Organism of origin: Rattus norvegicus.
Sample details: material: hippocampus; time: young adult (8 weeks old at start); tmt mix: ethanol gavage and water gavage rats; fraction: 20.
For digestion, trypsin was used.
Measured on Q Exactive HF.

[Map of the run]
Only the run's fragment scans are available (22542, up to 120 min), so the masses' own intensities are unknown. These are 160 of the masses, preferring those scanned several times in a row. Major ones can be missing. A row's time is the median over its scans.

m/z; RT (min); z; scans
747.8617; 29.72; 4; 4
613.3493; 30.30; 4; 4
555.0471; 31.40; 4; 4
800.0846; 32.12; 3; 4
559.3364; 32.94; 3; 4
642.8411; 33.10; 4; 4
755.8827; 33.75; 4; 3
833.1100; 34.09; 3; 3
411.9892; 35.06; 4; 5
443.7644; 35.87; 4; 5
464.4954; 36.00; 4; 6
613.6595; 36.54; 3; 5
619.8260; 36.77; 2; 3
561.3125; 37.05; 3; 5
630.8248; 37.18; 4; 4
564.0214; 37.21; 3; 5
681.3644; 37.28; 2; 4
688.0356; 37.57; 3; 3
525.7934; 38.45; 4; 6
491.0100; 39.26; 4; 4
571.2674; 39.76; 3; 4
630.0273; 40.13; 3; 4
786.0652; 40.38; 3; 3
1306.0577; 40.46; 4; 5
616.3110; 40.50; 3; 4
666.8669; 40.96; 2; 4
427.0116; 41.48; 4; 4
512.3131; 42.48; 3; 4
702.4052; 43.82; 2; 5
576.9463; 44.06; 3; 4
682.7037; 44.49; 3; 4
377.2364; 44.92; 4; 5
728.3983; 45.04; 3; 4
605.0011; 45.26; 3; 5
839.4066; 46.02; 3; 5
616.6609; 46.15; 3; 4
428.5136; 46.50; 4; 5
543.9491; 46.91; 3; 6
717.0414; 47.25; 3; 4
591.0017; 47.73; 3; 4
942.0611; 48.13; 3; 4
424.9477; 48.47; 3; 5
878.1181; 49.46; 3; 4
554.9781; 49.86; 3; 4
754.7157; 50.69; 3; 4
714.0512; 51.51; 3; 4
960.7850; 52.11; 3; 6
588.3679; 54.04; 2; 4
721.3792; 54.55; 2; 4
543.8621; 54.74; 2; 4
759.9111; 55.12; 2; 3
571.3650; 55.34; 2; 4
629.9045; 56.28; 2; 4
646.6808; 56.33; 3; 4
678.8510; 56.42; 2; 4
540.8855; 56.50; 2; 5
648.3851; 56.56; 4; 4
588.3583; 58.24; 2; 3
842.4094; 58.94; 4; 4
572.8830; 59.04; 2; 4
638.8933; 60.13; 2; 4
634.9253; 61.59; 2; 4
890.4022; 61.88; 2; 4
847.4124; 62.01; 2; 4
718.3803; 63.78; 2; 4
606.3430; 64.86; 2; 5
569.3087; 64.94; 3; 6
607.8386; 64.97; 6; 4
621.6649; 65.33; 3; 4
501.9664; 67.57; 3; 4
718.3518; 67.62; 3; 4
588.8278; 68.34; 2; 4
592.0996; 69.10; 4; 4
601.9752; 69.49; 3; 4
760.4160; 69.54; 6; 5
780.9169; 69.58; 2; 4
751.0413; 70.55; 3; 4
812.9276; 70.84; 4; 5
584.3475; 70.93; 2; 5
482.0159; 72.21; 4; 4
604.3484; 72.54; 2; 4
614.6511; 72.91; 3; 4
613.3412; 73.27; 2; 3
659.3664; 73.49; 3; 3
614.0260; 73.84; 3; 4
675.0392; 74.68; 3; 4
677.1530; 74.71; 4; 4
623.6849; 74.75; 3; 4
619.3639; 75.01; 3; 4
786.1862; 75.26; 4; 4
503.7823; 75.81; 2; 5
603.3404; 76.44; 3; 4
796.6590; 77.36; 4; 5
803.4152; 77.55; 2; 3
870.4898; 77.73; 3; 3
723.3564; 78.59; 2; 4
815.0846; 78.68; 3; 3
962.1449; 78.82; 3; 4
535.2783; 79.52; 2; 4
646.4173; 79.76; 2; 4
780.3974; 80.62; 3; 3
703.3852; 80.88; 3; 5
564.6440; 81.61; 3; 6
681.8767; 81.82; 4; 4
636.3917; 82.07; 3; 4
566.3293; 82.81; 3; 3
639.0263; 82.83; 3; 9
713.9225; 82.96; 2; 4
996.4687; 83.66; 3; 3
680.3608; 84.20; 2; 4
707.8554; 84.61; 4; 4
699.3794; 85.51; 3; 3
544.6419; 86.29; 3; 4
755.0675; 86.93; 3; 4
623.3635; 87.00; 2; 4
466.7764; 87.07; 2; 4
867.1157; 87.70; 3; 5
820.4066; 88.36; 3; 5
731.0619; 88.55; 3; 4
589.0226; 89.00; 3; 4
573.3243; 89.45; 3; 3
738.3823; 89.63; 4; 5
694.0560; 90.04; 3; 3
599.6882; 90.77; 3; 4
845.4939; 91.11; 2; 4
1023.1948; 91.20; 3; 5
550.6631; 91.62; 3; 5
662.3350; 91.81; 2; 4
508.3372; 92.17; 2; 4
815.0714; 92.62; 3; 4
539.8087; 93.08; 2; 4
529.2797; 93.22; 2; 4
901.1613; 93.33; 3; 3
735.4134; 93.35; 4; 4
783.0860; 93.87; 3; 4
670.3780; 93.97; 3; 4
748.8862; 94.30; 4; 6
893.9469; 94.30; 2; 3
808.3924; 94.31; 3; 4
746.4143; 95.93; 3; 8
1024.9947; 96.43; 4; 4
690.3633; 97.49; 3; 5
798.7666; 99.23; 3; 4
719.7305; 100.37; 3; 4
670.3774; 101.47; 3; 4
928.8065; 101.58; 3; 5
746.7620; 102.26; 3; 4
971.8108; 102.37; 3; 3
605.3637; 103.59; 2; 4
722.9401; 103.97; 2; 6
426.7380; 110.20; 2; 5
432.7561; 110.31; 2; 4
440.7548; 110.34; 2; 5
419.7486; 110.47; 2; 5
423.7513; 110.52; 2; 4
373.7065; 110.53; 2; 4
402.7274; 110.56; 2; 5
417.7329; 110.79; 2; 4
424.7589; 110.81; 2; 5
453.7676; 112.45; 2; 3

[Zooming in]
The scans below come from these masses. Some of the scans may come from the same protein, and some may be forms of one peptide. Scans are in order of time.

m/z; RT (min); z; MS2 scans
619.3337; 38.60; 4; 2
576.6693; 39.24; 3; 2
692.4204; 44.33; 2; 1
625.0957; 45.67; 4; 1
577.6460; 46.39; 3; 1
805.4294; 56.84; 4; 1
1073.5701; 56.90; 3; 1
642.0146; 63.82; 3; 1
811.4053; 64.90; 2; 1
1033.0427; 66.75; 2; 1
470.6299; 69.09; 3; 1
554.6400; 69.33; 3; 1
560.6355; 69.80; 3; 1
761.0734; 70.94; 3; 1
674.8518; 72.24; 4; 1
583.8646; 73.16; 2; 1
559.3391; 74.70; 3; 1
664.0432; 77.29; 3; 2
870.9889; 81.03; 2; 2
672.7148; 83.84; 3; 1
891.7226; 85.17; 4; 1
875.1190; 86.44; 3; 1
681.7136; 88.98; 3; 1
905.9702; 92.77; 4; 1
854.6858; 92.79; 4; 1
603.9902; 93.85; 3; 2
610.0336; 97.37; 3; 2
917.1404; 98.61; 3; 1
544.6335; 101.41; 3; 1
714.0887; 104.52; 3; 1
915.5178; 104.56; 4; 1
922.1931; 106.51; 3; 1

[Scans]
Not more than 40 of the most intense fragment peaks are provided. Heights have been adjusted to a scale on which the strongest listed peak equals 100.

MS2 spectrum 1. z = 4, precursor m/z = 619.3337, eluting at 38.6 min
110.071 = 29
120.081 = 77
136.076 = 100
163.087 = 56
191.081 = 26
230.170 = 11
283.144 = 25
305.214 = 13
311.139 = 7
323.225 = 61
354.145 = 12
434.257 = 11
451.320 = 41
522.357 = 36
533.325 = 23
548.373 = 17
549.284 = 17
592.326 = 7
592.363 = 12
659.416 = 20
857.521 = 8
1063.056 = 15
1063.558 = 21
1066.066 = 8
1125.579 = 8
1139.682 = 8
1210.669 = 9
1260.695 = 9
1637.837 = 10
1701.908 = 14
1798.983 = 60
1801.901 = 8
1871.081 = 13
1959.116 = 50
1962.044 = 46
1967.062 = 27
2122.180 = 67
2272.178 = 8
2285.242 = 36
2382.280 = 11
Rank 1: unidentified

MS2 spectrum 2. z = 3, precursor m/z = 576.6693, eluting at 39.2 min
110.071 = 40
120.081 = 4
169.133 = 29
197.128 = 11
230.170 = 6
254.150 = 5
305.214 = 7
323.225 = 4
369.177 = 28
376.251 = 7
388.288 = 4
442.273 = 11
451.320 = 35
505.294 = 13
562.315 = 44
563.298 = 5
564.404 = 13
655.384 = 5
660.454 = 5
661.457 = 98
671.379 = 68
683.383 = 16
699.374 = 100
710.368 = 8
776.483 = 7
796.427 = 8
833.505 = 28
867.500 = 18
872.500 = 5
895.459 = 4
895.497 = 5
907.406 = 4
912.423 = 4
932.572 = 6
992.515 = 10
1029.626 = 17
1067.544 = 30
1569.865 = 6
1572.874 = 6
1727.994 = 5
Rank 1: [+304.2071]-AEGHPVGDPLK[+304.2071], probability 0.99
Labelled peaks: y1 at 451.320, y2 at 564.404, y3 at 661.457, y4 at 776.483, y5 at 833.505, y6 at 932.572, y7 at 1029.626, b1 at 376.251, b2 at 505.294, b3 at 562.315, b4 at 699.374, b5 at 796.427, b6 at 895.497, b8 at 1067.544, a4 at 671.379, a6 at 867.500, p at 1727.994, internal PV-CO at 169.133, internal PV at 197.128, internal PVG at 254.150, internal PVGD at 369.177, H immonium at 110.071, whole tag at 305.214

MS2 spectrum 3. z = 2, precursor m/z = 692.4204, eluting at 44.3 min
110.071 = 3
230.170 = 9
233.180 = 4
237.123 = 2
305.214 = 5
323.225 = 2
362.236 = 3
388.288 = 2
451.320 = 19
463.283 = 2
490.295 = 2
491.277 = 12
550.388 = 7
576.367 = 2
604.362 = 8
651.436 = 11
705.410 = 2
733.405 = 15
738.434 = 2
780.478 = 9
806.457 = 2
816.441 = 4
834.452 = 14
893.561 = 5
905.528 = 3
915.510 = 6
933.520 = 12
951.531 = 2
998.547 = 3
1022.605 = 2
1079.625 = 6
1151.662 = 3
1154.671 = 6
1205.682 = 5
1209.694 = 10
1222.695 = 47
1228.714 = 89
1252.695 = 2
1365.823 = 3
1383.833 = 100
Rank 1: [+304.2071]-GEIETVK[+304.2071], probability 0.99
Labelled peaks: y1 at 451.320, y2 at 550.388, y3 at 651.436, y4 at 780.478, y5 at 893.561, y6 at 1022.605, b1 at 362.236, b2 at 491.277, b3 at 604.362, b4 at 733.405, b5 at 834.452, b6 at 933.520, b5-H2O at 816.441, b6-H2O at 915.510, a2 at 463.283, a3 at 576.367, a4 at 705.410, a5 at 806.457, a6 at 905.528, p at 1383.833, whole tag at 305.214

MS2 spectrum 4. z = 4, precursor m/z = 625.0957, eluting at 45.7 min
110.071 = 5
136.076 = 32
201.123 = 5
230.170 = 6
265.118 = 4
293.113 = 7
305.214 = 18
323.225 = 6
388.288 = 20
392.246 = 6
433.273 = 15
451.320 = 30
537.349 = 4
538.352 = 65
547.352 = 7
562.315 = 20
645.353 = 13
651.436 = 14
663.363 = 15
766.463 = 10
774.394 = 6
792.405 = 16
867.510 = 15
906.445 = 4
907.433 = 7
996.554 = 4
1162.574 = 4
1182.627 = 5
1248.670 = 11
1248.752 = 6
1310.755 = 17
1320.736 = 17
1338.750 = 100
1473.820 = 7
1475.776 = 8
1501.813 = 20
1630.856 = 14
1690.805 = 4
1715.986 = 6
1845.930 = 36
Rank 1: [+304.2071]-QETENK[+304.2071]YETDLSK[+304.2071], probability 0.99
Labelled peaks: y1 at 451.320, y2 at 538.352, y3 at 651.436, y4 at 766.463, y5 at 867.510, y6 at 996.554, b1 at 433.273, b2 at 562.315, b3 at 663.363, b4 at 792.405, b5 at 906.445, b6 at 1338.750, b7 at 1501.813, b8 at 1630.856, b3-H2O at 645.353, b4-H2O at 774.394, b6-H2O at 1320.736, a6 at 1310.755, a7 at 1473.820, internal LS at 201.123, internal YE-CO at 265.118, internal YE at 293.113, internal NK[+304.2071] at 547.352, Y immonium at 136.076, whole tag at 305.214

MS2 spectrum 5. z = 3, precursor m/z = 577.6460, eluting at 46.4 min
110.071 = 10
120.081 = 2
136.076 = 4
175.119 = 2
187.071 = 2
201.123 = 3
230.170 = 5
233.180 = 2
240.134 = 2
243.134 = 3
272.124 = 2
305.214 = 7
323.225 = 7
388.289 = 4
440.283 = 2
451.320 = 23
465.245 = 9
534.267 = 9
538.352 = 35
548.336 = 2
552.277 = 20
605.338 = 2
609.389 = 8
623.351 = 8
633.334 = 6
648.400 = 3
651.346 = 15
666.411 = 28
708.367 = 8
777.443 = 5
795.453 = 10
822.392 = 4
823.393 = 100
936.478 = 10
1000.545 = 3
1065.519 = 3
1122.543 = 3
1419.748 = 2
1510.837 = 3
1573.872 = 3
Rank 1: [+304.2071]-C[+57.0215]SVGDIEGASK[+304.2071], probability 0.99
Labelled peaks: y1 at 451.320, y2 at 538.352, y3 at 609.389, y4 at 666.411, y5 at 795.453, b1 at 465.245, b2 at 552.277, b3 at 651.346, b4 at 708.367, b5 at 823.393, b6 at 936.478, b7 at 1065.519, b8 at 1122.543, y4-H2O at 648.400, y5-H2O at 777.443, b2-H2O at 534.267, b3-H2O at 633.334, a3 at 623.351, internal EG at 187.071, internal IE at 243.134, internal VGD at 272.124, whole tag at 305.214

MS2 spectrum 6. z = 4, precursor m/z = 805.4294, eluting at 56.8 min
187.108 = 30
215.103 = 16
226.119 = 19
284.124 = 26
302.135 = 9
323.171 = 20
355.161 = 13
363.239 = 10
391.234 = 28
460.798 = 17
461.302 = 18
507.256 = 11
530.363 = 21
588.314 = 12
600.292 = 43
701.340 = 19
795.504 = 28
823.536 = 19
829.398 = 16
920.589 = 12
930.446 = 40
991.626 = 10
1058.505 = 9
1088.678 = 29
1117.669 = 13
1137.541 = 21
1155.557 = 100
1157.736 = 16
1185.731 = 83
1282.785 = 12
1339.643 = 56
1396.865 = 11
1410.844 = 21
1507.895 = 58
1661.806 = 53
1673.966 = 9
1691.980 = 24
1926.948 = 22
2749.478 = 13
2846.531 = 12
Rank 1: DVSAPPPVPK[+304.2071]PPAPPQPSPQTQTPC[+57.0215]PAR, probability 0.90
Labelled peaks: y5 at 600.292, y6 at 701.340, y7 at 829.398, y8 at 930.446, y9 at 1058.505, y10 at 1155.557, y12 at 1339.643, y15 at 1661.806, y18 at 1926.948, y23 at 2749.478, y24 at 2846.531, b2 at 215.103, b3 at 302.135, y10-H2O at 1137.541, b3-H2O at 284.124, b4-H2O at 355.161, a2 at 187.108, internal PQ at 226.119, internal PPQ at 323.171, internal PPPV at 391.234, internal PPQPS at 507.256, internal PK[+304.2071] at 530.363, internal PPAPPQ at 588.314, internal PK[+304.2071]PPA at 795.504, internal PPVPK[+304.2071] at 823.536, internal PPPVPK[+304.2071] at 920.589

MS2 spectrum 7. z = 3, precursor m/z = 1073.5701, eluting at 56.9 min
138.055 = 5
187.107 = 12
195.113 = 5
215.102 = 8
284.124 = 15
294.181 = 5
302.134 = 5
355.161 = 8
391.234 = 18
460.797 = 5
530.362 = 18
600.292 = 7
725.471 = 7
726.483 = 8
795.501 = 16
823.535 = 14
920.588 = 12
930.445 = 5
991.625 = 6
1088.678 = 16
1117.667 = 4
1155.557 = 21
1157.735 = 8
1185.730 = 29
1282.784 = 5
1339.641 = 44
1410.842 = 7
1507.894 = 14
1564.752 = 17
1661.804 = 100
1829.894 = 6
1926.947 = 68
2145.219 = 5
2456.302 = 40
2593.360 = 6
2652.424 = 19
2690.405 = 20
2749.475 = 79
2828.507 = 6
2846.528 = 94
Same neutral mass as scan 6, in a different charge state and at about the same time. The peaks in common include scan 6's y5, y8, y10, y12, y15, y18, y23 and y24.
Rank 1: DVSAPPPVPK[+304.2071]PPAPPQPSPQTQTPC[+57.0215]PAR, probability 0.98
Labelled peaks: y5 at 600.292, y8 at 930.445, y10 at 1155.557, y12 at 1339.641, y14 at 1564.752, y15 at 1661.804, y17 at 1829.894, y18 at 1926.947, y20 at 2456.302, y22 at 2652.424, y23 at 2749.475, y24 at 2846.528, b2 at 215.102, b3 at 302.134, y24-H2O at 2828.507, b3-H2O at 284.124, b4-H2O at 355.161, a2 at 187.107, internal PP at 195.113, internal PPV at 294.181, internal PPPV at 391.234, internal PK[+304.2071] at 530.362, internal PVPK[+304.2071] at 726.483, internal PK[+304.2071]PPA at 795.501, internal PPVPK[+304.2071] at 823.535, internal PPPVPK[+304.2071] at 920.588

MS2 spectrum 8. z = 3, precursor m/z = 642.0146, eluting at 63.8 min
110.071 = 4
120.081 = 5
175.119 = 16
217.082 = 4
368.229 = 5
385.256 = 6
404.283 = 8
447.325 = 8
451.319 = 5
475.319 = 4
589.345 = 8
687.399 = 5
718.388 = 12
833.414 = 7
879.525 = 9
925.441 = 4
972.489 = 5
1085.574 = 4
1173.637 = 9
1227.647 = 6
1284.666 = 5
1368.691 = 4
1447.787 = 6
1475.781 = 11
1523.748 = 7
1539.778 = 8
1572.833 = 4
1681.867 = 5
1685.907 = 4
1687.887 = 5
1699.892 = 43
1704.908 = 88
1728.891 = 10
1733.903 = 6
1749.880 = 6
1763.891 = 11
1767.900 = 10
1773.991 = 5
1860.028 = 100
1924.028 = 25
Rank 1: [+304.2071]-AVM[+15.9949]EALRDEGFPIR, probability 0.98
Labelled peaks: y1 at 175.119, y3 at 385.256, y5 at 589.345, y6 at 718.388, y7 at 833.414, y10 at 1173.637, b2 at 475.319, b11 at 1539.778, y3-NH3 at 368.229, y8-NH3 at 972.489, y9-NH3 at 1085.574, y11-H2O at 1284.666, b4-CH4SO at 687.399, b11-CH4SO at 1475.781, b12-CH4SO at 1572.833, b13-CH4SO at 1685.907, a2 at 447.325, p at 1924.028, F immonium at 120.081

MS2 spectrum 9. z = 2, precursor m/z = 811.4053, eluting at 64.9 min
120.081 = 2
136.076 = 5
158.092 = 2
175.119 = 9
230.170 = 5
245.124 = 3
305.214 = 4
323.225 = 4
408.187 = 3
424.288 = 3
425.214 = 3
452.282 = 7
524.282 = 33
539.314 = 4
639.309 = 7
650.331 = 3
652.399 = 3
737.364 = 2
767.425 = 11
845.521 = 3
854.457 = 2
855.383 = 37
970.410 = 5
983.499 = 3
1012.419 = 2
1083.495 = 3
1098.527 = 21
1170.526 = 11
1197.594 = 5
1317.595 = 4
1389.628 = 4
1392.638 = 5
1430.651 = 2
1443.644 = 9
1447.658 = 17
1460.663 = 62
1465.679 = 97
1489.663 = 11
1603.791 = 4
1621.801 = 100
Rank 1: [+304.2071]-FSLDSEDVYSR, probability 0.99
Labelled peaks: y1 at 175.119, y3 at 425.214, y4 at 524.282, y5 at 639.309, y7 at 855.383, y8 at 970.410, y9 at 1083.495, y10 at 1170.526, b1 at 452.282, b2 at 539.314, b3 at 652.399, b4 at 767.425, b5 at 854.457, b6 at 983.499, b7 at 1098.527, b8 at 1197.594, y1-NH3 at 158.092, y2-NH3 at 245.124, y3-NH3 at 408.187, a1 at 424.288, p at 1621.801, F immonium at 120.081, Y immonium at 136.076, whole tag at 305.214

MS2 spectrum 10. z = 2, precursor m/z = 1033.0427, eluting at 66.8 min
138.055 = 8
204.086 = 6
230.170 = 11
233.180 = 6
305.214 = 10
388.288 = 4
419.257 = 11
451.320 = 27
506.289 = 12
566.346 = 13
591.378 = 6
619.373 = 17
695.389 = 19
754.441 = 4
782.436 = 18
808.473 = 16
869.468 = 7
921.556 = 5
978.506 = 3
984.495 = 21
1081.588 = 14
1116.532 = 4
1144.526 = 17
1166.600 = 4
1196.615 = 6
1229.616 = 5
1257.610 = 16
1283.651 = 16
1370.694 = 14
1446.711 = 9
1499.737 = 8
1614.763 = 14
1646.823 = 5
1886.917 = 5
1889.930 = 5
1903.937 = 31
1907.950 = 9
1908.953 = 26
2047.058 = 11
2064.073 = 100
Rank 1: [+304.2071]-NSLYSDC[+57.0215]IIEDK[+304.2071], probability 0.99
Labelled peaks: y1 at 451.320, y2 at 566.346, y3 at 695.389, y4 at 808.473, y5 at 921.556, y6 at 1081.588, y7 at 1196.615, y8 at 1283.651, y9 at 1446.711, y11 at 1646.823, b1 at 419.257, b2 at 506.289, b3 at 619.373, b4 at 782.436, b5 at 869.468, b6 at 984.495, b7 at 1144.526, b8 at 1257.610, b9 at 1370.694, b10 at 1499.737, b11 at 1614.763, a3 at 591.378, a4 at 754.441, a7 at 1116.532, a8 at 1229.616, whole tag at 305.214

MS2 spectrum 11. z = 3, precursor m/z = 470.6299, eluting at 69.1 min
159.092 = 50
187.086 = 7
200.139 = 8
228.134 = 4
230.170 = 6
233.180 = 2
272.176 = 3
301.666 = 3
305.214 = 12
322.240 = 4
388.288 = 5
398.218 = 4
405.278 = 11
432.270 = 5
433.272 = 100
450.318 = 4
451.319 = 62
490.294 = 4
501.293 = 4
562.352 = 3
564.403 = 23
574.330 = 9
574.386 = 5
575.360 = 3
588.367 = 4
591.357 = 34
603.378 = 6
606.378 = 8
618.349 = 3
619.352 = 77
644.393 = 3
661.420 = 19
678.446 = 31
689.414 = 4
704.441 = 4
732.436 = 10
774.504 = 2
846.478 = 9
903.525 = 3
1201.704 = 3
Rank 1: [+304.2071]-SPRSNLK[+304.2071], probability 0.40
Labelled peaks: y1 at 451.319, y2 at 564.403, y3 at 678.446, b4 at 732.436, b5 at 846.478, y3-NH3 at 661.420, a4 at 704.441, whole tag at 305.214

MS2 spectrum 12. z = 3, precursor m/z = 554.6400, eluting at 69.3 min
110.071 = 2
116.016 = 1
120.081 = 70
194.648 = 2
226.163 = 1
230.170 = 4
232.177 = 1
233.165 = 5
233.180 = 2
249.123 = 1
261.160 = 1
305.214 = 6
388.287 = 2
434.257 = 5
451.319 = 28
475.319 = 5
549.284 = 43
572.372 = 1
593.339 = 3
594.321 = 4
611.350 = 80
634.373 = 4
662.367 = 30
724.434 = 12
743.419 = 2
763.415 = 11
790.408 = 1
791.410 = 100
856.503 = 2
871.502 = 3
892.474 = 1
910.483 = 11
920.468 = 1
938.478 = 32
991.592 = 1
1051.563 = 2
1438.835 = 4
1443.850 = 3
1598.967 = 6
Rank 1: [+304.2071]-EDIEFIC[+57.0215]K[+304.2071], probability 0.99
Labelled peaks: y1 at 451.319, y1^2 at 226.163, y2 at 611.350, y3 at 724.434, y4 at 871.502, b1 at 434.257, b2 at 549.284, b3 at 662.367, b4 at 791.410, b5 at 938.478, b6 at 1051.563, y2-H2O at 593.339, y2-NH3 at 594.321, b5-H2O at 920.468, a3 at 634.373, a4 at 763.415, a5 at 910.483, internal FI-CO at 233.165, internal FI at 261.160, F immonium at 120.081, whole tag at 305.214

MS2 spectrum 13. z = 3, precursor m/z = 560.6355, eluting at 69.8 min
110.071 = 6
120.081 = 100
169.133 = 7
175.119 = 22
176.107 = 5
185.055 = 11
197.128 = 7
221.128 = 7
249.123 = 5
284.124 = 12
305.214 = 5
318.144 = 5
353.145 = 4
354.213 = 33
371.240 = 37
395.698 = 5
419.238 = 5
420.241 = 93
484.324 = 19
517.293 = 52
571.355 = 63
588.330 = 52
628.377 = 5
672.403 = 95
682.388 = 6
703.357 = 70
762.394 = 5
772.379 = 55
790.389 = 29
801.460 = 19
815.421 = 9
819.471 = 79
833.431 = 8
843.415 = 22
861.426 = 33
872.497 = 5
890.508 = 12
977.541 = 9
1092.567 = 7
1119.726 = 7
Rank 1: [+304.2071]-DPADSAFTSLPVR, probability 0.99
Labelled peaks: y1 at 175.119, y3 at 371.240, y4 at 484.324, y5 at 571.355, y6 at 672.403, y7 at 819.471, y8 at 890.508, y9 at 977.541, y10 at 1092.567, b1 at 420.241, b2 at 517.293, b3 at 588.330, b4 at 703.357, b5 at 790.389, b6 at 861.426, y3-NH3 at 354.213, y7-H2O at 801.460, y8-H2O at 872.497, b5-H2O at 772.379, b6-H2O at 843.415, a5 at 762.394, a6 at 833.431, internal PV-CO at 169.133, internal PV at 197.128, internal FT-CO at 221.128, internal FT at 249.123, internal PAD at 284.124, F immonium at 120.081, whole tag at 305.214

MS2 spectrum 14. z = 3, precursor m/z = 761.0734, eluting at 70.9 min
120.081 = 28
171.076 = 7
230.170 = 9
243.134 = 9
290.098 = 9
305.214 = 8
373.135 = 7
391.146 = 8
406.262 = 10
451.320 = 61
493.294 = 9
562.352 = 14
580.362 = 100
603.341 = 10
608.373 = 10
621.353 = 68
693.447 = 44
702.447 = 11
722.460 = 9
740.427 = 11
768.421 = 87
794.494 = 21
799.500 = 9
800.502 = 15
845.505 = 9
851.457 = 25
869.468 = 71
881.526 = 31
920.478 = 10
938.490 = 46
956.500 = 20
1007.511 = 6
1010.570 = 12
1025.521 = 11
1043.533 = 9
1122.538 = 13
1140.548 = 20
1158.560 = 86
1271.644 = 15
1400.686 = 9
Rank 1: [+304.2071]-TSQFTSSDLESTLEK[+304.2071], probability 0.99
Labelled peaks: y1 at 451.320, y2 at 580.362, y3 at 693.447, y4 at 794.494, y5 at 881.526, y6 at 1010.570, b1 at 406.262, b2 at 493.294, b3 at 621.353, b4 at 768.421, b5 at 869.468, b6 at 956.500, b7 at 1043.533, b8 at 1158.560, b9 at 1271.644, b10 at 1400.686, y2-H2O at 562.352, b3-H2O at 603.341, b5-H2O at 851.457, b7-H2O at 1025.521, b8-H2O at 1140.548, a4 at 740.427, internal LE at 243.134, internal SSD at 290.098, internal TSSD at 391.146, F immonium at 120.081, whole tag at 305.214

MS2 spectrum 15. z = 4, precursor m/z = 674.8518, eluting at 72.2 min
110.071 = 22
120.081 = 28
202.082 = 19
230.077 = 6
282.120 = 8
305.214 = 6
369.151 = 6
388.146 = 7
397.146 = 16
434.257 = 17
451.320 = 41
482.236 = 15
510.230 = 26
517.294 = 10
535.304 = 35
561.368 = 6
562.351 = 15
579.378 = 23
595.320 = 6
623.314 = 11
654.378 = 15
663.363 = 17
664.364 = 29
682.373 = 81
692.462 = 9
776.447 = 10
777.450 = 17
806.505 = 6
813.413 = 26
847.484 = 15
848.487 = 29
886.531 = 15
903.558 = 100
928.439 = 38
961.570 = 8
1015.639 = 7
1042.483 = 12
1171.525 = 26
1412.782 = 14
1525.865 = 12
Rank 1: [+304.2071]-ETFMDNEIDGSHLPNLQK[+304.2071], probability 0.99
Labelled peaks: y1 at 451.320, y2 at 579.378, y3 at 692.462, y4 at 806.505, y5 at 903.558, y10 at 1412.782, y11 at 1525.865, b1 at 434.257, b2 at 535.304, b3 at 682.373, b4 at 813.413, b5 at 928.439, b6 at 1042.483, b7 at 1171.525, y2-H2O at 561.368, y2-NH3 at 562.351, y5-NH3 at 886.531, b2-H2O at 517.294, b3-H2O at 664.364, a3 at 654.378, internal DN-CO at 202.082, internal DN at 230.077, internal GSH at 282.120, internal DGSH at 397.146, H immonium at 110.071, F immonium at 120.081, whole tag at 305.214

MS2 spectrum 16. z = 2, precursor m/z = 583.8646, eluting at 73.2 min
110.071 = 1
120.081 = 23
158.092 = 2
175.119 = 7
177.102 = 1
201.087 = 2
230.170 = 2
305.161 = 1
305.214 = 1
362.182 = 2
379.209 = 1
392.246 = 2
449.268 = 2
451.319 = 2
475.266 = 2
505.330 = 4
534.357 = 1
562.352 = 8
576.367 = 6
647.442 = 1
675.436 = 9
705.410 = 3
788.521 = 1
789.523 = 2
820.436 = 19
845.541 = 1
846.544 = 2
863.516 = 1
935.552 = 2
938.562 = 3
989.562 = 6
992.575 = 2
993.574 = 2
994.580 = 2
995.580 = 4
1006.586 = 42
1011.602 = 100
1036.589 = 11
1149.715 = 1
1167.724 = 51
Rank 1: [+304.2071]-GSLILGFR, probability 0.98
Labelled peaks: y1 at 175.119, y3 at 379.209, b2 at 449.268, b3 at 562.352, b4 at 675.436, b5 at 788.521, b6 at 845.541, y1-NH3 at 158.092, y2-NH3 at 305.161, y3-NH3 at 362.182, y4-NH3 at 475.266, a3 at 534.357, a4 at 647.442, F immonium at 120.081, whole tag at 305.214

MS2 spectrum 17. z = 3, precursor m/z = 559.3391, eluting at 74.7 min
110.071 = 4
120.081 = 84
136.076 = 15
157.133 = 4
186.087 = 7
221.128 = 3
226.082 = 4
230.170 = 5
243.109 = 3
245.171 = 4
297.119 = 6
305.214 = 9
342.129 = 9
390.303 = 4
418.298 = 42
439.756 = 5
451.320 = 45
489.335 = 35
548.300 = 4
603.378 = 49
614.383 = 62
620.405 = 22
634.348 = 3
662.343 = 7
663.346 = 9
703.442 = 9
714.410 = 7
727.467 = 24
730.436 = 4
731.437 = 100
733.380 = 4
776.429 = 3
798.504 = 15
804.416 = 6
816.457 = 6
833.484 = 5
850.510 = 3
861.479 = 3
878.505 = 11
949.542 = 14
Rank 1: [+304.2071]-LANQFALYK[+304.2071], probability 0.99
Labelled peaks: y1 at 451.320, y2 at 614.383, y3 at 727.467, y4 at 798.504, b1 at 418.298, b2 at 489.335, b3 at 603.378, b4 at 731.437, b5 at 878.505, b6 at 949.542, b4-NH3 at 714.410, b5-NH3 at 861.479, a1 at 390.303, a4 at 703.442, a5 at 850.510, internal AN at 186.087, internal NQ at 243.109, F immonium at 120.081, Y immonium at 136.076, whole tag at 305.214

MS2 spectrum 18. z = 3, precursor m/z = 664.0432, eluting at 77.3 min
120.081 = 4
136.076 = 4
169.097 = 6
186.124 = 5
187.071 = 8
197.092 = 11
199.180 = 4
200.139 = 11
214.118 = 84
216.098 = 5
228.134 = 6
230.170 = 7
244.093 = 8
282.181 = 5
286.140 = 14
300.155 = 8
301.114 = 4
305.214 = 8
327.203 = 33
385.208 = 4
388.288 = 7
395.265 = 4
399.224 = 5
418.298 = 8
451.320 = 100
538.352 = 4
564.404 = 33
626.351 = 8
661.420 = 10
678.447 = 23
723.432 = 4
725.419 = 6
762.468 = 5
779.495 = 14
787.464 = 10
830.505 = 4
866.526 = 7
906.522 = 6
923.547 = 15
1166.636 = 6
Rank 1: VNIIGEVVDQGSTNLK[+304.2071], probability 0.99
Labelled peaks: y1 at 451.320, y2 at 564.404, y3 at 678.447, y4 at 779.495, y5 at 866.526, y6 at 923.547, y8 at 1166.636, b2 at 214.118, b3 at 327.203, b6 at 626.351, b7 at 725.419, y3-NH3 at 661.420, y4-NH3 at 762.468, y6-NH3 at 906.522, b2-NH3 at 197.092, a2 at 186.124, internal GE at 187.071, internal NI-CO at 200.139, internal TN at 216.098, internal NI at 228.134, internal DQ at 244.093, internal GEV at 286.140, internal IGE at 300.155, internal DQG at 301.114, internal GEVV at 385.208, internal IGEV at 399.224, whole tag at 305.214

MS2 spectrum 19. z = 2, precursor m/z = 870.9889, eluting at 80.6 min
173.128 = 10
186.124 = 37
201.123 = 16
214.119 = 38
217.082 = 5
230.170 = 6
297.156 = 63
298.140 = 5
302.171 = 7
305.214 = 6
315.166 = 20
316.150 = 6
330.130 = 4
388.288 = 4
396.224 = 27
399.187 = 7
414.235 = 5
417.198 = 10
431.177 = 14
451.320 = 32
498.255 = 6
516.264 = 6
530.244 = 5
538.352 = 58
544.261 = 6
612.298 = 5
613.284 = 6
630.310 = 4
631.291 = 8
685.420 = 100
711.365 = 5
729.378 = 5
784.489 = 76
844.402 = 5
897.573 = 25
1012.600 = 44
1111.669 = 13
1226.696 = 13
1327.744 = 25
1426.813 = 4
Rank 1: NVTVTDVDIVFSK[+304.2071], probability 0.99
Labelled peaks: y1 at 451.320, y2 at 538.352, y3 at 685.420, y4 at 784.489, y5 at 897.573, y6 at 1012.600, y7 at 1111.669, y8 at 1226.696, y9 at 1327.744, y10 at 1426.813, b2 at 214.119, b3 at 315.166, b4 at 414.235, b6 at 630.310, b7 at 729.378, b8 at 844.402, b3-H2O at 297.156, b3-NH3 at 298.140, b4-H2O at 396.224, b5-NH3 at 498.255, b6-H2O at 612.298, b6-NH3 at 613.284, b7-H2O at 711.365, a2 at 186.124, internal VT-CO at 173.128, internal VT at 201.123, internal TD at 217.082, internal TVT at 302.171, internal VTD at 316.150, internal DVD at 330.130, internal TVTD at 417.198, internal TDVD at 431.177, whole tag at 305.214

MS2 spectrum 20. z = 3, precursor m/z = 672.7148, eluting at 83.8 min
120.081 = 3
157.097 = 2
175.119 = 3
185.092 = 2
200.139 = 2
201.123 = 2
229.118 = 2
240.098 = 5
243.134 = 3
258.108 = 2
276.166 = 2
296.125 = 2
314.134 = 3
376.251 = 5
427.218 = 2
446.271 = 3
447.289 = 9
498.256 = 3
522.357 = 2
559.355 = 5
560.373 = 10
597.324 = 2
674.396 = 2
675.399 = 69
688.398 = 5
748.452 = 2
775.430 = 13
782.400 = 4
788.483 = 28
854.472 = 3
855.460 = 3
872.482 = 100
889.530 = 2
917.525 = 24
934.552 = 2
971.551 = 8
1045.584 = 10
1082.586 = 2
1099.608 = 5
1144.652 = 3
Rank 1: [+304.2071]-AALDLEQVPSELAVTR, probability 0.99
Labelled peaks: y1 at 175.119, y2 at 276.166, y4 at 446.271, y5 at 559.355, y6 at 688.398, y7 at 775.430, y8 at 872.482, y9 at 971.551, y10 at 1099.608, b1 at 376.251, b2 at 447.289, b3 at 560.373, b4 at 675.399, b5 at 788.483, b6 at 917.525, b7 at 1045.584, b8 at 1144.652, y8-H2O at 854.472, y8-NH3 at 855.460, y10-NH3 at 1082.586, a6 at 889.530, internal PS-CO at 157.097, internal PS at 185.092, internal VT at 201.123, internal LD at 229.118, internal EQ-H2O at 240.098, internal LE at 243.134, internal EQ at 258.108, internal PSE-H2O at 296.125, internal PSE at 314.134, internal PSEL at 427.218, internal PSELA at 498.256, internal PSELAV at 597.324

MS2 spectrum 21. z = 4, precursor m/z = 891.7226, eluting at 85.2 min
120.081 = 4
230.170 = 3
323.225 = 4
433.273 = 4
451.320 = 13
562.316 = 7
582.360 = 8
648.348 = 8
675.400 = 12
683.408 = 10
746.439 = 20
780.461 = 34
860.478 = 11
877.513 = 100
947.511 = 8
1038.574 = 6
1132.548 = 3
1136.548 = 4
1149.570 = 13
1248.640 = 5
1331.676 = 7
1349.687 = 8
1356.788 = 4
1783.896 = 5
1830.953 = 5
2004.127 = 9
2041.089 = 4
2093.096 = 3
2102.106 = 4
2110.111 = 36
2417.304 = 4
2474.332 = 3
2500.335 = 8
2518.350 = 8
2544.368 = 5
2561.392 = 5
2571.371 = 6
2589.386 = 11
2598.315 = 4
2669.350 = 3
Rank 1: [+304.2071]-QELANSSDVTLPDRPLS[+79.9663]PPLTAPPTMK[+304.2071], probability 0.98
Labelled peaks: y1 at 451.320, y2 at 582.360, y3 at 683.408, y4 at 780.461, y5 at 877.513, y10 at 1356.788, y16 at 2102.106, b1 at 433.273, b2 at 562.316, b3 at 675.400, b4 at 746.439, b5 at 860.478, b6 at 947.511, b8 at 1149.570, b9 at 1248.640, b10 at 1349.687, b14 at 1830.953, b16 at 2041.089, y16-H3PO4 at 2004.127, b8-NH3 at 1132.548, b10-H2O at 1331.676, b17-H3PO4 at 2110.111, b20-H3PO4 at 2417.304, b21-H3PO4 at 2518.350, b21-H2O at 2598.315, b22-H3PO4 at 2589.386, b22-H2O at 2669.350

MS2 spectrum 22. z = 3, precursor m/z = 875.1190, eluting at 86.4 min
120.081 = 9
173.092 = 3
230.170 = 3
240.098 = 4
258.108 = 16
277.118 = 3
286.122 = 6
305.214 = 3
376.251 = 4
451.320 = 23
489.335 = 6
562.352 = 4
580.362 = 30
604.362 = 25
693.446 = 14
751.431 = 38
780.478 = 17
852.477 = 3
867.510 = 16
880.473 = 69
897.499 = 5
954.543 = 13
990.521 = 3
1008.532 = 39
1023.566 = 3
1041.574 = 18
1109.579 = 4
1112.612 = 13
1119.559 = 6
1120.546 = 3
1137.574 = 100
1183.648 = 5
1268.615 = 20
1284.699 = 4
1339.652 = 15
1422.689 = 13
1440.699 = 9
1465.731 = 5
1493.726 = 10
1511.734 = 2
Rank 1: [+304.2071]-ALDFEQEMATAASSSSLEK[+304.2071], probability 0.99
Labelled peaks: y1 at 451.320, y2 at 580.362, y3 at 693.446, y4 at 780.478, y5 at 867.510, y6 at 954.543, y7 at 1041.574, y8 at 1112.612, y9 at 1183.648, y10 at 1284.699, b1 at 376.251, b2 at 489.335, b3 at 604.362, b4 at 751.431, b5 at 880.473, b6 at 1008.532, b7 at 1137.574, b8 at 1268.615, b9 at 1339.652, b10 at 1440.699, b11 at 1511.734, y2-H2O at 562.352, y7-H2O at 1023.566, b6-H2O at 990.521, b7-H2O at 1119.559, b7-NH3 at 1120.546, b10-H2O at 1422.689, b11-H2O at 1493.726, a5 at 852.477, a7 at 1109.579, internal AT at 173.092, internal EQ-H2O at 240.098, internal EQ at 258.108, internal FE at 277.118, F immonium at 120.081, whole tag at 305.214

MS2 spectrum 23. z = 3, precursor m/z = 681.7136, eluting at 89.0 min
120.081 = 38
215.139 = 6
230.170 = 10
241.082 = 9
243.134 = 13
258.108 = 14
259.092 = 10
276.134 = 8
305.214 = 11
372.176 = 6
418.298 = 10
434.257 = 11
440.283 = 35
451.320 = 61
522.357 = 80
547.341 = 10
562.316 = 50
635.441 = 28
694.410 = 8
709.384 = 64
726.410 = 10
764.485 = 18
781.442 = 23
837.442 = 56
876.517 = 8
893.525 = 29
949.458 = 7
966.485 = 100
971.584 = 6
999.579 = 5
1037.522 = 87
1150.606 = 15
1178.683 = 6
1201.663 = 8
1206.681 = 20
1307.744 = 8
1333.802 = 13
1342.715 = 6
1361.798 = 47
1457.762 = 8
Rank 1: [+304.2071]-EQFQEALEELAK[+304.2071], probability 0.99
Labelled peaks: y1 at 451.320, y2 at 522.357, y3 at 635.441, y4 at 764.485, y5 at 893.525, y8 at 1206.681, b1 at 434.257, b2 at 562.316, b3 at 709.384, b4 at 837.442, b5 at 966.485, b6 at 1037.522, b7 at 1150.606, b5-NH3 at 949.458, internal LE-CO at 215.139, internal EE-H2O at 241.082, internal LE at 243.134, internal QE at 258.108, internal EE at 259.092, internal QF at 276.134, internal LEE at 372.176, F immonium at 120.081, whole tag at 305.214

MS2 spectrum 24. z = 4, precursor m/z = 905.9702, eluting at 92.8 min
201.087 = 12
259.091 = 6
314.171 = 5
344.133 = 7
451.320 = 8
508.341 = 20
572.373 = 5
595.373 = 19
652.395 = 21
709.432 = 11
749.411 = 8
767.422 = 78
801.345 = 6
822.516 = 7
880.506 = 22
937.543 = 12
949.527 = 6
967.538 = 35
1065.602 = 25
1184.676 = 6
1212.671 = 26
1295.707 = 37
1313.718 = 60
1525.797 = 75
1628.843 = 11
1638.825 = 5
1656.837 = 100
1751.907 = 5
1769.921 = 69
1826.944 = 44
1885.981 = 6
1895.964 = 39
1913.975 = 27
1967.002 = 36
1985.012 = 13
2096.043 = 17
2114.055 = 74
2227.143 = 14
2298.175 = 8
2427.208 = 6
Rank 1: [+304.2071]-PVAHIDQFTPDMLGSAELAEEVSLNGSGK[+304.2071], probability 0.98
Labelled peaks: y1 at 451.320, y2 at 508.341, y3 at 595.373, y4 at 652.395, b3 at 572.373, b4 at 709.432, b5 at 822.516, b6 at 937.543, b7 at 1065.602, b8 at 1212.671, b9 at 1313.718, b11 at 1525.797, b12 at 1656.837, b13 at 1769.921, b14 at 1826.944, b15 at 1913.975, b16 at 1985.012, b17 at 2114.055, b18 at 2227.143, b19 at 2298.175, b20 at 2427.208, y5-NH3 at 749.411, y7-NH3 at 949.527, b9-H2O at 1295.707, b12-H2O at 1638.825, b13-H2O at 1751.907, b15-H2O at 1895.964, b16-H2O at 1967.002, b17-H2O at 2096.043, a8 at 1184.676, a12 at 1628.843, a15 at 1885.981, internal AE at 201.087, internal EE at 259.091, internal AEL at 314.171

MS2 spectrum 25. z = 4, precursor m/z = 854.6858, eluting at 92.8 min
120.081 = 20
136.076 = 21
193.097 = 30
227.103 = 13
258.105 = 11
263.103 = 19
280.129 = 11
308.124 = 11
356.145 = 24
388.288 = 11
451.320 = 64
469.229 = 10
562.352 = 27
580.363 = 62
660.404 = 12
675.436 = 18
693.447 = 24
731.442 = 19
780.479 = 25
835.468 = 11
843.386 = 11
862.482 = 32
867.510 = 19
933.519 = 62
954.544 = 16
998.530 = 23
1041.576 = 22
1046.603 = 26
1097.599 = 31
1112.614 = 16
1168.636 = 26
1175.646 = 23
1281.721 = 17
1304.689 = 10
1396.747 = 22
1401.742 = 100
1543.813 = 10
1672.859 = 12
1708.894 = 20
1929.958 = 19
Compared with scan 22, the neutral mass is about 792.38 Da heavier. Shared peaks include that scan's y1, y2, y3, y4, y5, y6, y7 and y8. Shifted by that mass: that scan's b1 to 1168.636 (b7 here), b2 to 1281.721 (b8 here), b3 to 1396.747 (b9 here), b4 to 1543.813 (b10 here), b5 to 1672.859 (b11 here).
Rank 1: EK[+304.2071]LC[+57.0215]YVALDFEQEMATAASSSSLEK[+304.2071], probability 0.95
Labelled peaks: y1 at 451.320, y2 at 580.363, y3 at 693.447, y4 at 780.479, y5 at 867.510, y6 at 954.544, y7 at 1041.576, y8 at 1112.614, b2 at 562.352, b3 at 675.436, b4 at 835.468, b5 at 998.530, b6 at 1097.599, b7 at 1168.636, b8 at 1281.721, b9 at 1396.747, b10 at 1543.813, b11 at 1672.859, b13 at 1929.958, internal DF at 263.103, F immonium at 120.081, Y immonium at 136.076

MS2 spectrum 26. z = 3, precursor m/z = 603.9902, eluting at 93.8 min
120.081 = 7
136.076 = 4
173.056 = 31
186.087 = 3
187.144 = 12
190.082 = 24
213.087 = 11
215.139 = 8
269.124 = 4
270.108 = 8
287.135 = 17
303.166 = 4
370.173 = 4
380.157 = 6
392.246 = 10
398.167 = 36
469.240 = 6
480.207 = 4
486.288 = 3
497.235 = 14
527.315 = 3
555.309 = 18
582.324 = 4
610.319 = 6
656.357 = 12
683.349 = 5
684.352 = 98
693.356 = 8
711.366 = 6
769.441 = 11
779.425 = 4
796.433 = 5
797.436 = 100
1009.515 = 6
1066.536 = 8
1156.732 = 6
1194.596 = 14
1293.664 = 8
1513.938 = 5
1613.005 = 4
Rank 1: [+304.2071]-SYELPDGQVITIGN, probability 0.99
Labelled peaks: y2 at 190.082, y3 at 303.166, b1 at 392.246, b2 at 555.309, b3 at 684.352, b4 at 797.436, b6 at 1009.515, b7 at 1066.536, b8 at 1194.596, b9 at 1293.664, y2-NH3 at 173.056, b4-H2O at 779.425, a2 at 527.315, a3 at 656.357, a4 at 769.441, internal GQ at 186.087, internal IT-CO at 187.144, internal PD at 213.087, internal IT at 215.139, internal PDG at 270.108, internal PDGQ at 398.167, internal PDGQV at 497.235, internal PDGQVI at 610.319, Y immonium at 136.076

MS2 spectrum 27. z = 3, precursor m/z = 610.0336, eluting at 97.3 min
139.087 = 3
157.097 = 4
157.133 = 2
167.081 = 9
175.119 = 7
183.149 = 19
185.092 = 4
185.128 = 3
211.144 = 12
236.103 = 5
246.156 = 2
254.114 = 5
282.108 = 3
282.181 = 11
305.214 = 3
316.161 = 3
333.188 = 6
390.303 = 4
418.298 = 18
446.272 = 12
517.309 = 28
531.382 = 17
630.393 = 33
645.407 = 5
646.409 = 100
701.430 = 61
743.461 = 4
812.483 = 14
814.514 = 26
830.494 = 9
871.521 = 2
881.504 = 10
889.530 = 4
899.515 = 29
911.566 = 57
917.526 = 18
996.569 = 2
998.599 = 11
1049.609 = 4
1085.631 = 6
Rank 1: [+304.2071]-LLDPSSPLALALSAR, probability 0.99
Labelled peaks: y1 at 175.119, y2 at 246.156, y3 at 333.188, y4 at 446.272, y5 at 517.309, y6 at 630.393, y7 at 701.430, y8 at 814.514, y9 at 911.566, y10 at 998.599, y11 at 1085.631, b1 at 418.298, b2 at 531.382, b3 at 646.409, b4 at 743.461, b5 at 830.494, b6 at 917.526, y3-NH3 at 316.161, b5-H2O at 812.483, b6-H2O at 899.515, b7-H2O at 996.569, a1 at 390.303, a6 at 889.530, internal PS-CO at 157.097, internal LA-CO at 157.133, internal PS-H2O at 167.081, internal PL-CO at 183.149, internal PS at 185.092, internal LA at 185.128, internal PL at 211.144, internal PLA at 282.181, whole tag at 305.214

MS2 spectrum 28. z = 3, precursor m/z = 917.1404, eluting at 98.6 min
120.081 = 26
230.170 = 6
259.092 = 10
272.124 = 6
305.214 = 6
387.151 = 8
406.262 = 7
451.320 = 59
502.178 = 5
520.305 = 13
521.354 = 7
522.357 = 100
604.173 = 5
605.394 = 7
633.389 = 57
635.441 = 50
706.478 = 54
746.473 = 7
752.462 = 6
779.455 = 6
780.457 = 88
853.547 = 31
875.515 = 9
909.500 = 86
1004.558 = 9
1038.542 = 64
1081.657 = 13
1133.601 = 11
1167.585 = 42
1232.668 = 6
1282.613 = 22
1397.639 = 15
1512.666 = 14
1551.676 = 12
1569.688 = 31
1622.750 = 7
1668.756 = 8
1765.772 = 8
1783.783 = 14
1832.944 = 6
Rank 1: [+304.2071]-TNLFEEEDDDGVDLFAIAK[+304.2071], probability 0.99
Labelled peaks: y1 at 451.320, y2 at 522.357, y3 at 635.441, y4 at 706.478, y5 at 853.547, y7 at 1081.657, b1 at 406.262, b2 at 520.305, b3 at 633.389, b4 at 780.457, b5 at 909.500, b6 at 1038.542, b7 at 1167.585, b8 at 1282.613, b9 at 1397.639, b10 at 1512.666, b11 at 1569.688, b12 at 1668.756, b13 at 1783.783, b11-H2O at 1551.676, b13-H2O at 1765.772, a3 at 605.394, a4 at 752.462, internal EE at 259.092, internal DGV at 272.124, internal DDGV at 387.151, F immonium at 120.081, whole tag at 305.214

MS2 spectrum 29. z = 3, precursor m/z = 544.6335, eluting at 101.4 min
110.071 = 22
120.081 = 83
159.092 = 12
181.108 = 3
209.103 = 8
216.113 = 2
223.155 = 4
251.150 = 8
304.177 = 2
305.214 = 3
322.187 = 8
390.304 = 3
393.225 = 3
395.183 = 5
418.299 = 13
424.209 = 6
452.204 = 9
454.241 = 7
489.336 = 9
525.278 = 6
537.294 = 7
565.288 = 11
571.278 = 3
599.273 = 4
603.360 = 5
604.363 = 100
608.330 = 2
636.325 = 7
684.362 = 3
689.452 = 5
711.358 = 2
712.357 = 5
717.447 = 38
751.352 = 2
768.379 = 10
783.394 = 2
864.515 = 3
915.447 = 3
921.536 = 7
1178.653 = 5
Rank 1: [+304.2071]-LADLFGWAHLAN, probability 0.99
Labelled peaks: y4 at 454.241, y5 at 525.278, y6 at 711.358, y7 at 768.379, y8 at 915.447, b1 at 418.299, b2 at 489.336, b3 at 604.363, b4 at 717.447, b5 at 864.515, b6 at 921.536, b8 at 1178.653, y7-NH3 at 751.352, a1 at 390.304, a4 at 689.452, internal AH-CO at 181.108, internal AH at 209.103, internal HL-CO at 223.155, internal HL at 251.150, internal AHL at 322.187, internal AHLA at 393.225, internal WAH at 395.183, internal GWAH at 452.204, H immonium at 110.071, F immonium at 120.081, W immonium at 159.092, whole tag at 305.214

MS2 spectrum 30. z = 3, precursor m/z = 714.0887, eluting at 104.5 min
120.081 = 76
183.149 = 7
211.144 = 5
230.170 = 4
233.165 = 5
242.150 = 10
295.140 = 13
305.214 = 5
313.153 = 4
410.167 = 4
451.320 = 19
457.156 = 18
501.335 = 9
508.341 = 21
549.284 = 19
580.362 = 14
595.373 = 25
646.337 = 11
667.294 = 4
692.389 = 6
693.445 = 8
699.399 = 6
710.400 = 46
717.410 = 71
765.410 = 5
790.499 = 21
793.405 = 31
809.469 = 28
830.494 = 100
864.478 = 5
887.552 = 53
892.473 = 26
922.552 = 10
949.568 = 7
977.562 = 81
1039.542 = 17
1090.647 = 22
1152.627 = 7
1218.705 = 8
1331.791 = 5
Rank 1: [+304.2071]-PVTDLFLQLVDSGK[+304.2071], probability 0.99
Labelled peaks: y1 at 451.320, y2 at 508.341, y3 at 595.373, y4 at 710.400, y5 at 809.469, y6 at 922.552, b2 at 501.335, b4 at 717.410, b5 at 830.494, b6 at 977.562, b7 at 1090.647, b8 at 1218.705, b9 at 1331.791, y4-H2O at 692.389, b4-H2O at 699.399, a6 at 949.568, internal LQ at 242.150, F immonium at 120.081, whole tag at 305.214

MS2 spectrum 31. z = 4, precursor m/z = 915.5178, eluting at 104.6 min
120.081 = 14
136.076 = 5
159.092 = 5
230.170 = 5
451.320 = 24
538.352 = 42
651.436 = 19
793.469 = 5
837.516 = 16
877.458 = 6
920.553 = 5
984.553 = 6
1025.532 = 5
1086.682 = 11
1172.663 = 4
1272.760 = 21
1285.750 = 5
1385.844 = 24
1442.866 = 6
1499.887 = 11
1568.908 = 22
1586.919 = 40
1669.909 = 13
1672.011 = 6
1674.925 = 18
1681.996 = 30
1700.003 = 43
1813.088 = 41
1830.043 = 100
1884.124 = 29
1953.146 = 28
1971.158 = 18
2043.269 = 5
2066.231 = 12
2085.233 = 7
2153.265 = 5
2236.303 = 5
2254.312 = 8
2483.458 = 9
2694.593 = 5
Rank 1: [+304.2071]-K[+304.2071]YSVWIGGSILASLSTFQQM[+15.9949]WISK[+304.2071], probability 0.99
Labelled peaks: y1 at 451.320, y2 at 538.352, y3 at 651.436, y4 at 837.516, y5 at 984.553, b4 at 1086.682, b5 at 1272.760, b6 at 1385.844, b7 at 1442.866, b8 at 1499.887, b9 at 1586.919, b10 at 1700.003, b11 at 1813.088, b12 at 1884.124, b13 at 1971.158, y5-CH4SO at 920.553, b9-H2O at 1568.908, b10-H2O at 1681.996, b13-H2O at 1953.146, b14-H2O at 2066.231, b15-H2O at 2153.265, b16-H2O at 2254.312, a10 at 1672.011, F immonium at 120.081, Y immonium at 136.076, W immonium at 159.092

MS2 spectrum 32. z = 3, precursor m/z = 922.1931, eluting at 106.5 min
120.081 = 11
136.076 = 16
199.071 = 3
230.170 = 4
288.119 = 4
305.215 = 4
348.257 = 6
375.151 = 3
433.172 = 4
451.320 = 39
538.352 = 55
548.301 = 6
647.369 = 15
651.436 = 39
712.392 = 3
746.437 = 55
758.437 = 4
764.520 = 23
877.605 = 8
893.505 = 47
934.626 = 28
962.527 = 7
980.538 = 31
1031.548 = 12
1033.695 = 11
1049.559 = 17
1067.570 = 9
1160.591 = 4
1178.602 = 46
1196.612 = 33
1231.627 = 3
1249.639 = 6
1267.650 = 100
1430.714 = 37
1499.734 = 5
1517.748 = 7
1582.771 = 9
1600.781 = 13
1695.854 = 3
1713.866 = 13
Rank 1: [+304.2071]-QDVVFSSEAYSTLVGLLLSK[+304.2071], probability 0.99
Labelled peaks: y1 at 451.320, y2 at 538.352, y3 at 651.436, y4 at 764.520, y5 at 877.605, y6 at 934.626, y7 at 1033.695, b2 at 548.301, b3 at 647.369, b4 at 746.437, b5 at 893.505, b6 at 980.538, b7 at 1067.570, b8 at 1196.612, b9 at 1267.650, b10 at 1430.714, b11 at 1517.748, b6-H2O at 962.527, b7-H2O at 1049.559, b8-H2O at 1178.602, b9-H2O at 1249.639, b11-H2O at 1499.734, b12-H2O at 1600.781, b13-H2O at 1713.866, internal SEA at 288.119, internal SSEA at 375.151, F immonium at 120.081, Y immonium at 136.076, whole tag at 305.215

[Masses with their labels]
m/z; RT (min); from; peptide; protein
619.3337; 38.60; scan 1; unknown; -
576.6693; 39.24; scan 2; [+304.2071]-AEGHPVGDPLK[+304.2071]; Lrpprc
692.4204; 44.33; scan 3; [+304.2071]-GEIETVK[+304.2071]; Lrpprc
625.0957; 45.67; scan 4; [+304.2071]-QETENK[+304.2071]YETDLSK[+304.2071]; Shank2
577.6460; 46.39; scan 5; [+304.2071]-C[+57.0215]SVGDIEGASK[+304.2071]; Lrpprc
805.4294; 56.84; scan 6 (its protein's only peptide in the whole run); DVSAPPPVPK[+304.2071]PPAPPQPSPQTQTPC[+57.0215]PAR; Pdhx (rests on one peptide)
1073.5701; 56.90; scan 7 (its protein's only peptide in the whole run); DVSAPPPVPK[+304.2071]PPAPPQPSPQTQTPC[+57.0215]PAR; Pdhx (rests on one peptide)
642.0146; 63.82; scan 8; [+304.2071]-AVM[+15.9949]EALRDEGFPIR; Lrpprc
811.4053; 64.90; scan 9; [+304.2071]-FSLDSEDVYSR; Shank2
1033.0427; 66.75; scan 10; [+304.2071]-NSLYSDC[+57.0215]IIEDK[+304.2071]; a variant or close relative of Shank2
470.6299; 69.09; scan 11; [+304.2071]-SPRSNLK[+304.2071] (only a guess); Rap1gap2, if the peptide is right
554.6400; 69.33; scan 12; [+304.2071]-EDIEFIC[+57.0215]K[+304.2071]; Cct4
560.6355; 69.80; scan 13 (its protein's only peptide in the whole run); [+304.2071]-DPADSAFTSLPVR; Emb (rests on one peptide)
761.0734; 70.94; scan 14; [+304.2071]-TSQFTSSDLESTLEK[+304.2071]; Lrpprc
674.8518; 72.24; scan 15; [+304.2071]-ETFMDNEIDGSHLPNLQK[+304.2071]; Shank2
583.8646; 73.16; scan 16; [+304.2071]-GSLILGFR; Lrpprc
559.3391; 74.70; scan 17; [+304.2071]-LANQFALYK[+304.2071]; Lrpprc
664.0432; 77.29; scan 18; VNIIGEVVDQGSTNLK[+304.2071]; Add3
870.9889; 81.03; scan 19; NVTVTDVDIVFSK[+304.2071]; Tppp
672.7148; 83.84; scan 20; [+304.2071]-AALDLEQVPSELAVTR; Lrpprc
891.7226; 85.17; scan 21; [+304.2071]-QELANSSDVTLPDRPLS[+79.9663]PPLTAPPTMK[+304.2071]; Rap1gap2
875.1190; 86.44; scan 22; [+304.2071]-ALDFEQEMATAASSSSLEK[+304.2071]; Actg1 (or a close relative)
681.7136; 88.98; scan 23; [+304.2071]-EQFQEALEELAK[+304.2071]; Tppp
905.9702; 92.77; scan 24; [+304.2071]-PVAHIDQFTPDMLGSAELAEEVSLNGSGK[+304.2071]; Cct4
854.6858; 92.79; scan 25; EK[+304.2071]LC[+57.0215]YVALDFEQEMATAASSSSLEK[+304.2071]; Actg1 (or a close relative)
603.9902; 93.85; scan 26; [+304.2071]-SYELPDGQVITIGN; Actg1 (or a close relative)
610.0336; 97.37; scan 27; [+304.2071]-LLDPSSPLALALSAR; Shank2
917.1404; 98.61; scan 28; [+304.2071]-TNLFEEEDDDGVDLFAIAK[+304.2071]; Washc2
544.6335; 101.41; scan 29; [+304.2071]-LADLFGWAHLAN; Add3
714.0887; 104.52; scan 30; [+304.2071]-PVTDLFLQLVDSGK[+304.2071]; Lrpprc
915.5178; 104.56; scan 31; [+304.2071]-K[+304.2071]YSVWIGGSILASLSTFQQM[+15.9949]WISK[+304.2071]; Actg1 (or a close relative)
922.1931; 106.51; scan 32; [+304.2071]-QDVVFSSEAYSTLVGLLLSK[+304.2071]; Lrpprc

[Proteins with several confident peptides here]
- Scans 2, 3, 5, 8, 14, 16, 17, 20, 30 and 32: 10 peptides of Leucine-rich PPR motif-containing protein, mitochondrial (Lrpprc, Q5SGE0). These scans cover residues 207-217, 424-437, 541-548, 655-669, 672-682, 799-805, 1060-1079, 1128-1143 and 1242-1264 of its 1392 residues.
- Scans 4, 9, 10, 15 and 27: 5 peptides of SH3 and multiple ankyrin repeat domains protein 2 (Shank2, Q9QX74) or of its close relatives.
- Scans 12 and 24: 2 peptides of T-complex protein 1 subunit delta (Cct4, Q7TPB1). These scans cover residues 331-338 and 344-372 of its 539 residues.
- Scans 18 and 29: 2 peptides of Gamma-adducin (Add3, Q62847). These scans cover residues 147-158 and 192-207 of its 705 residues.
- Scans 19 and 23: 2 peptides of Tubulin polymerization-promoting protein (Tppp, D3ZQL7). These scans cover residues 89-101 and 113-124 of its 218 residues.
- Scans 22, 25, 26 and 31: 4 peptides of Actin, cytoplasmic 2 (Actg1, P63259). These scans cover residues 214-252 and 336-359 of its 375 residues. Each could also come from a close relative.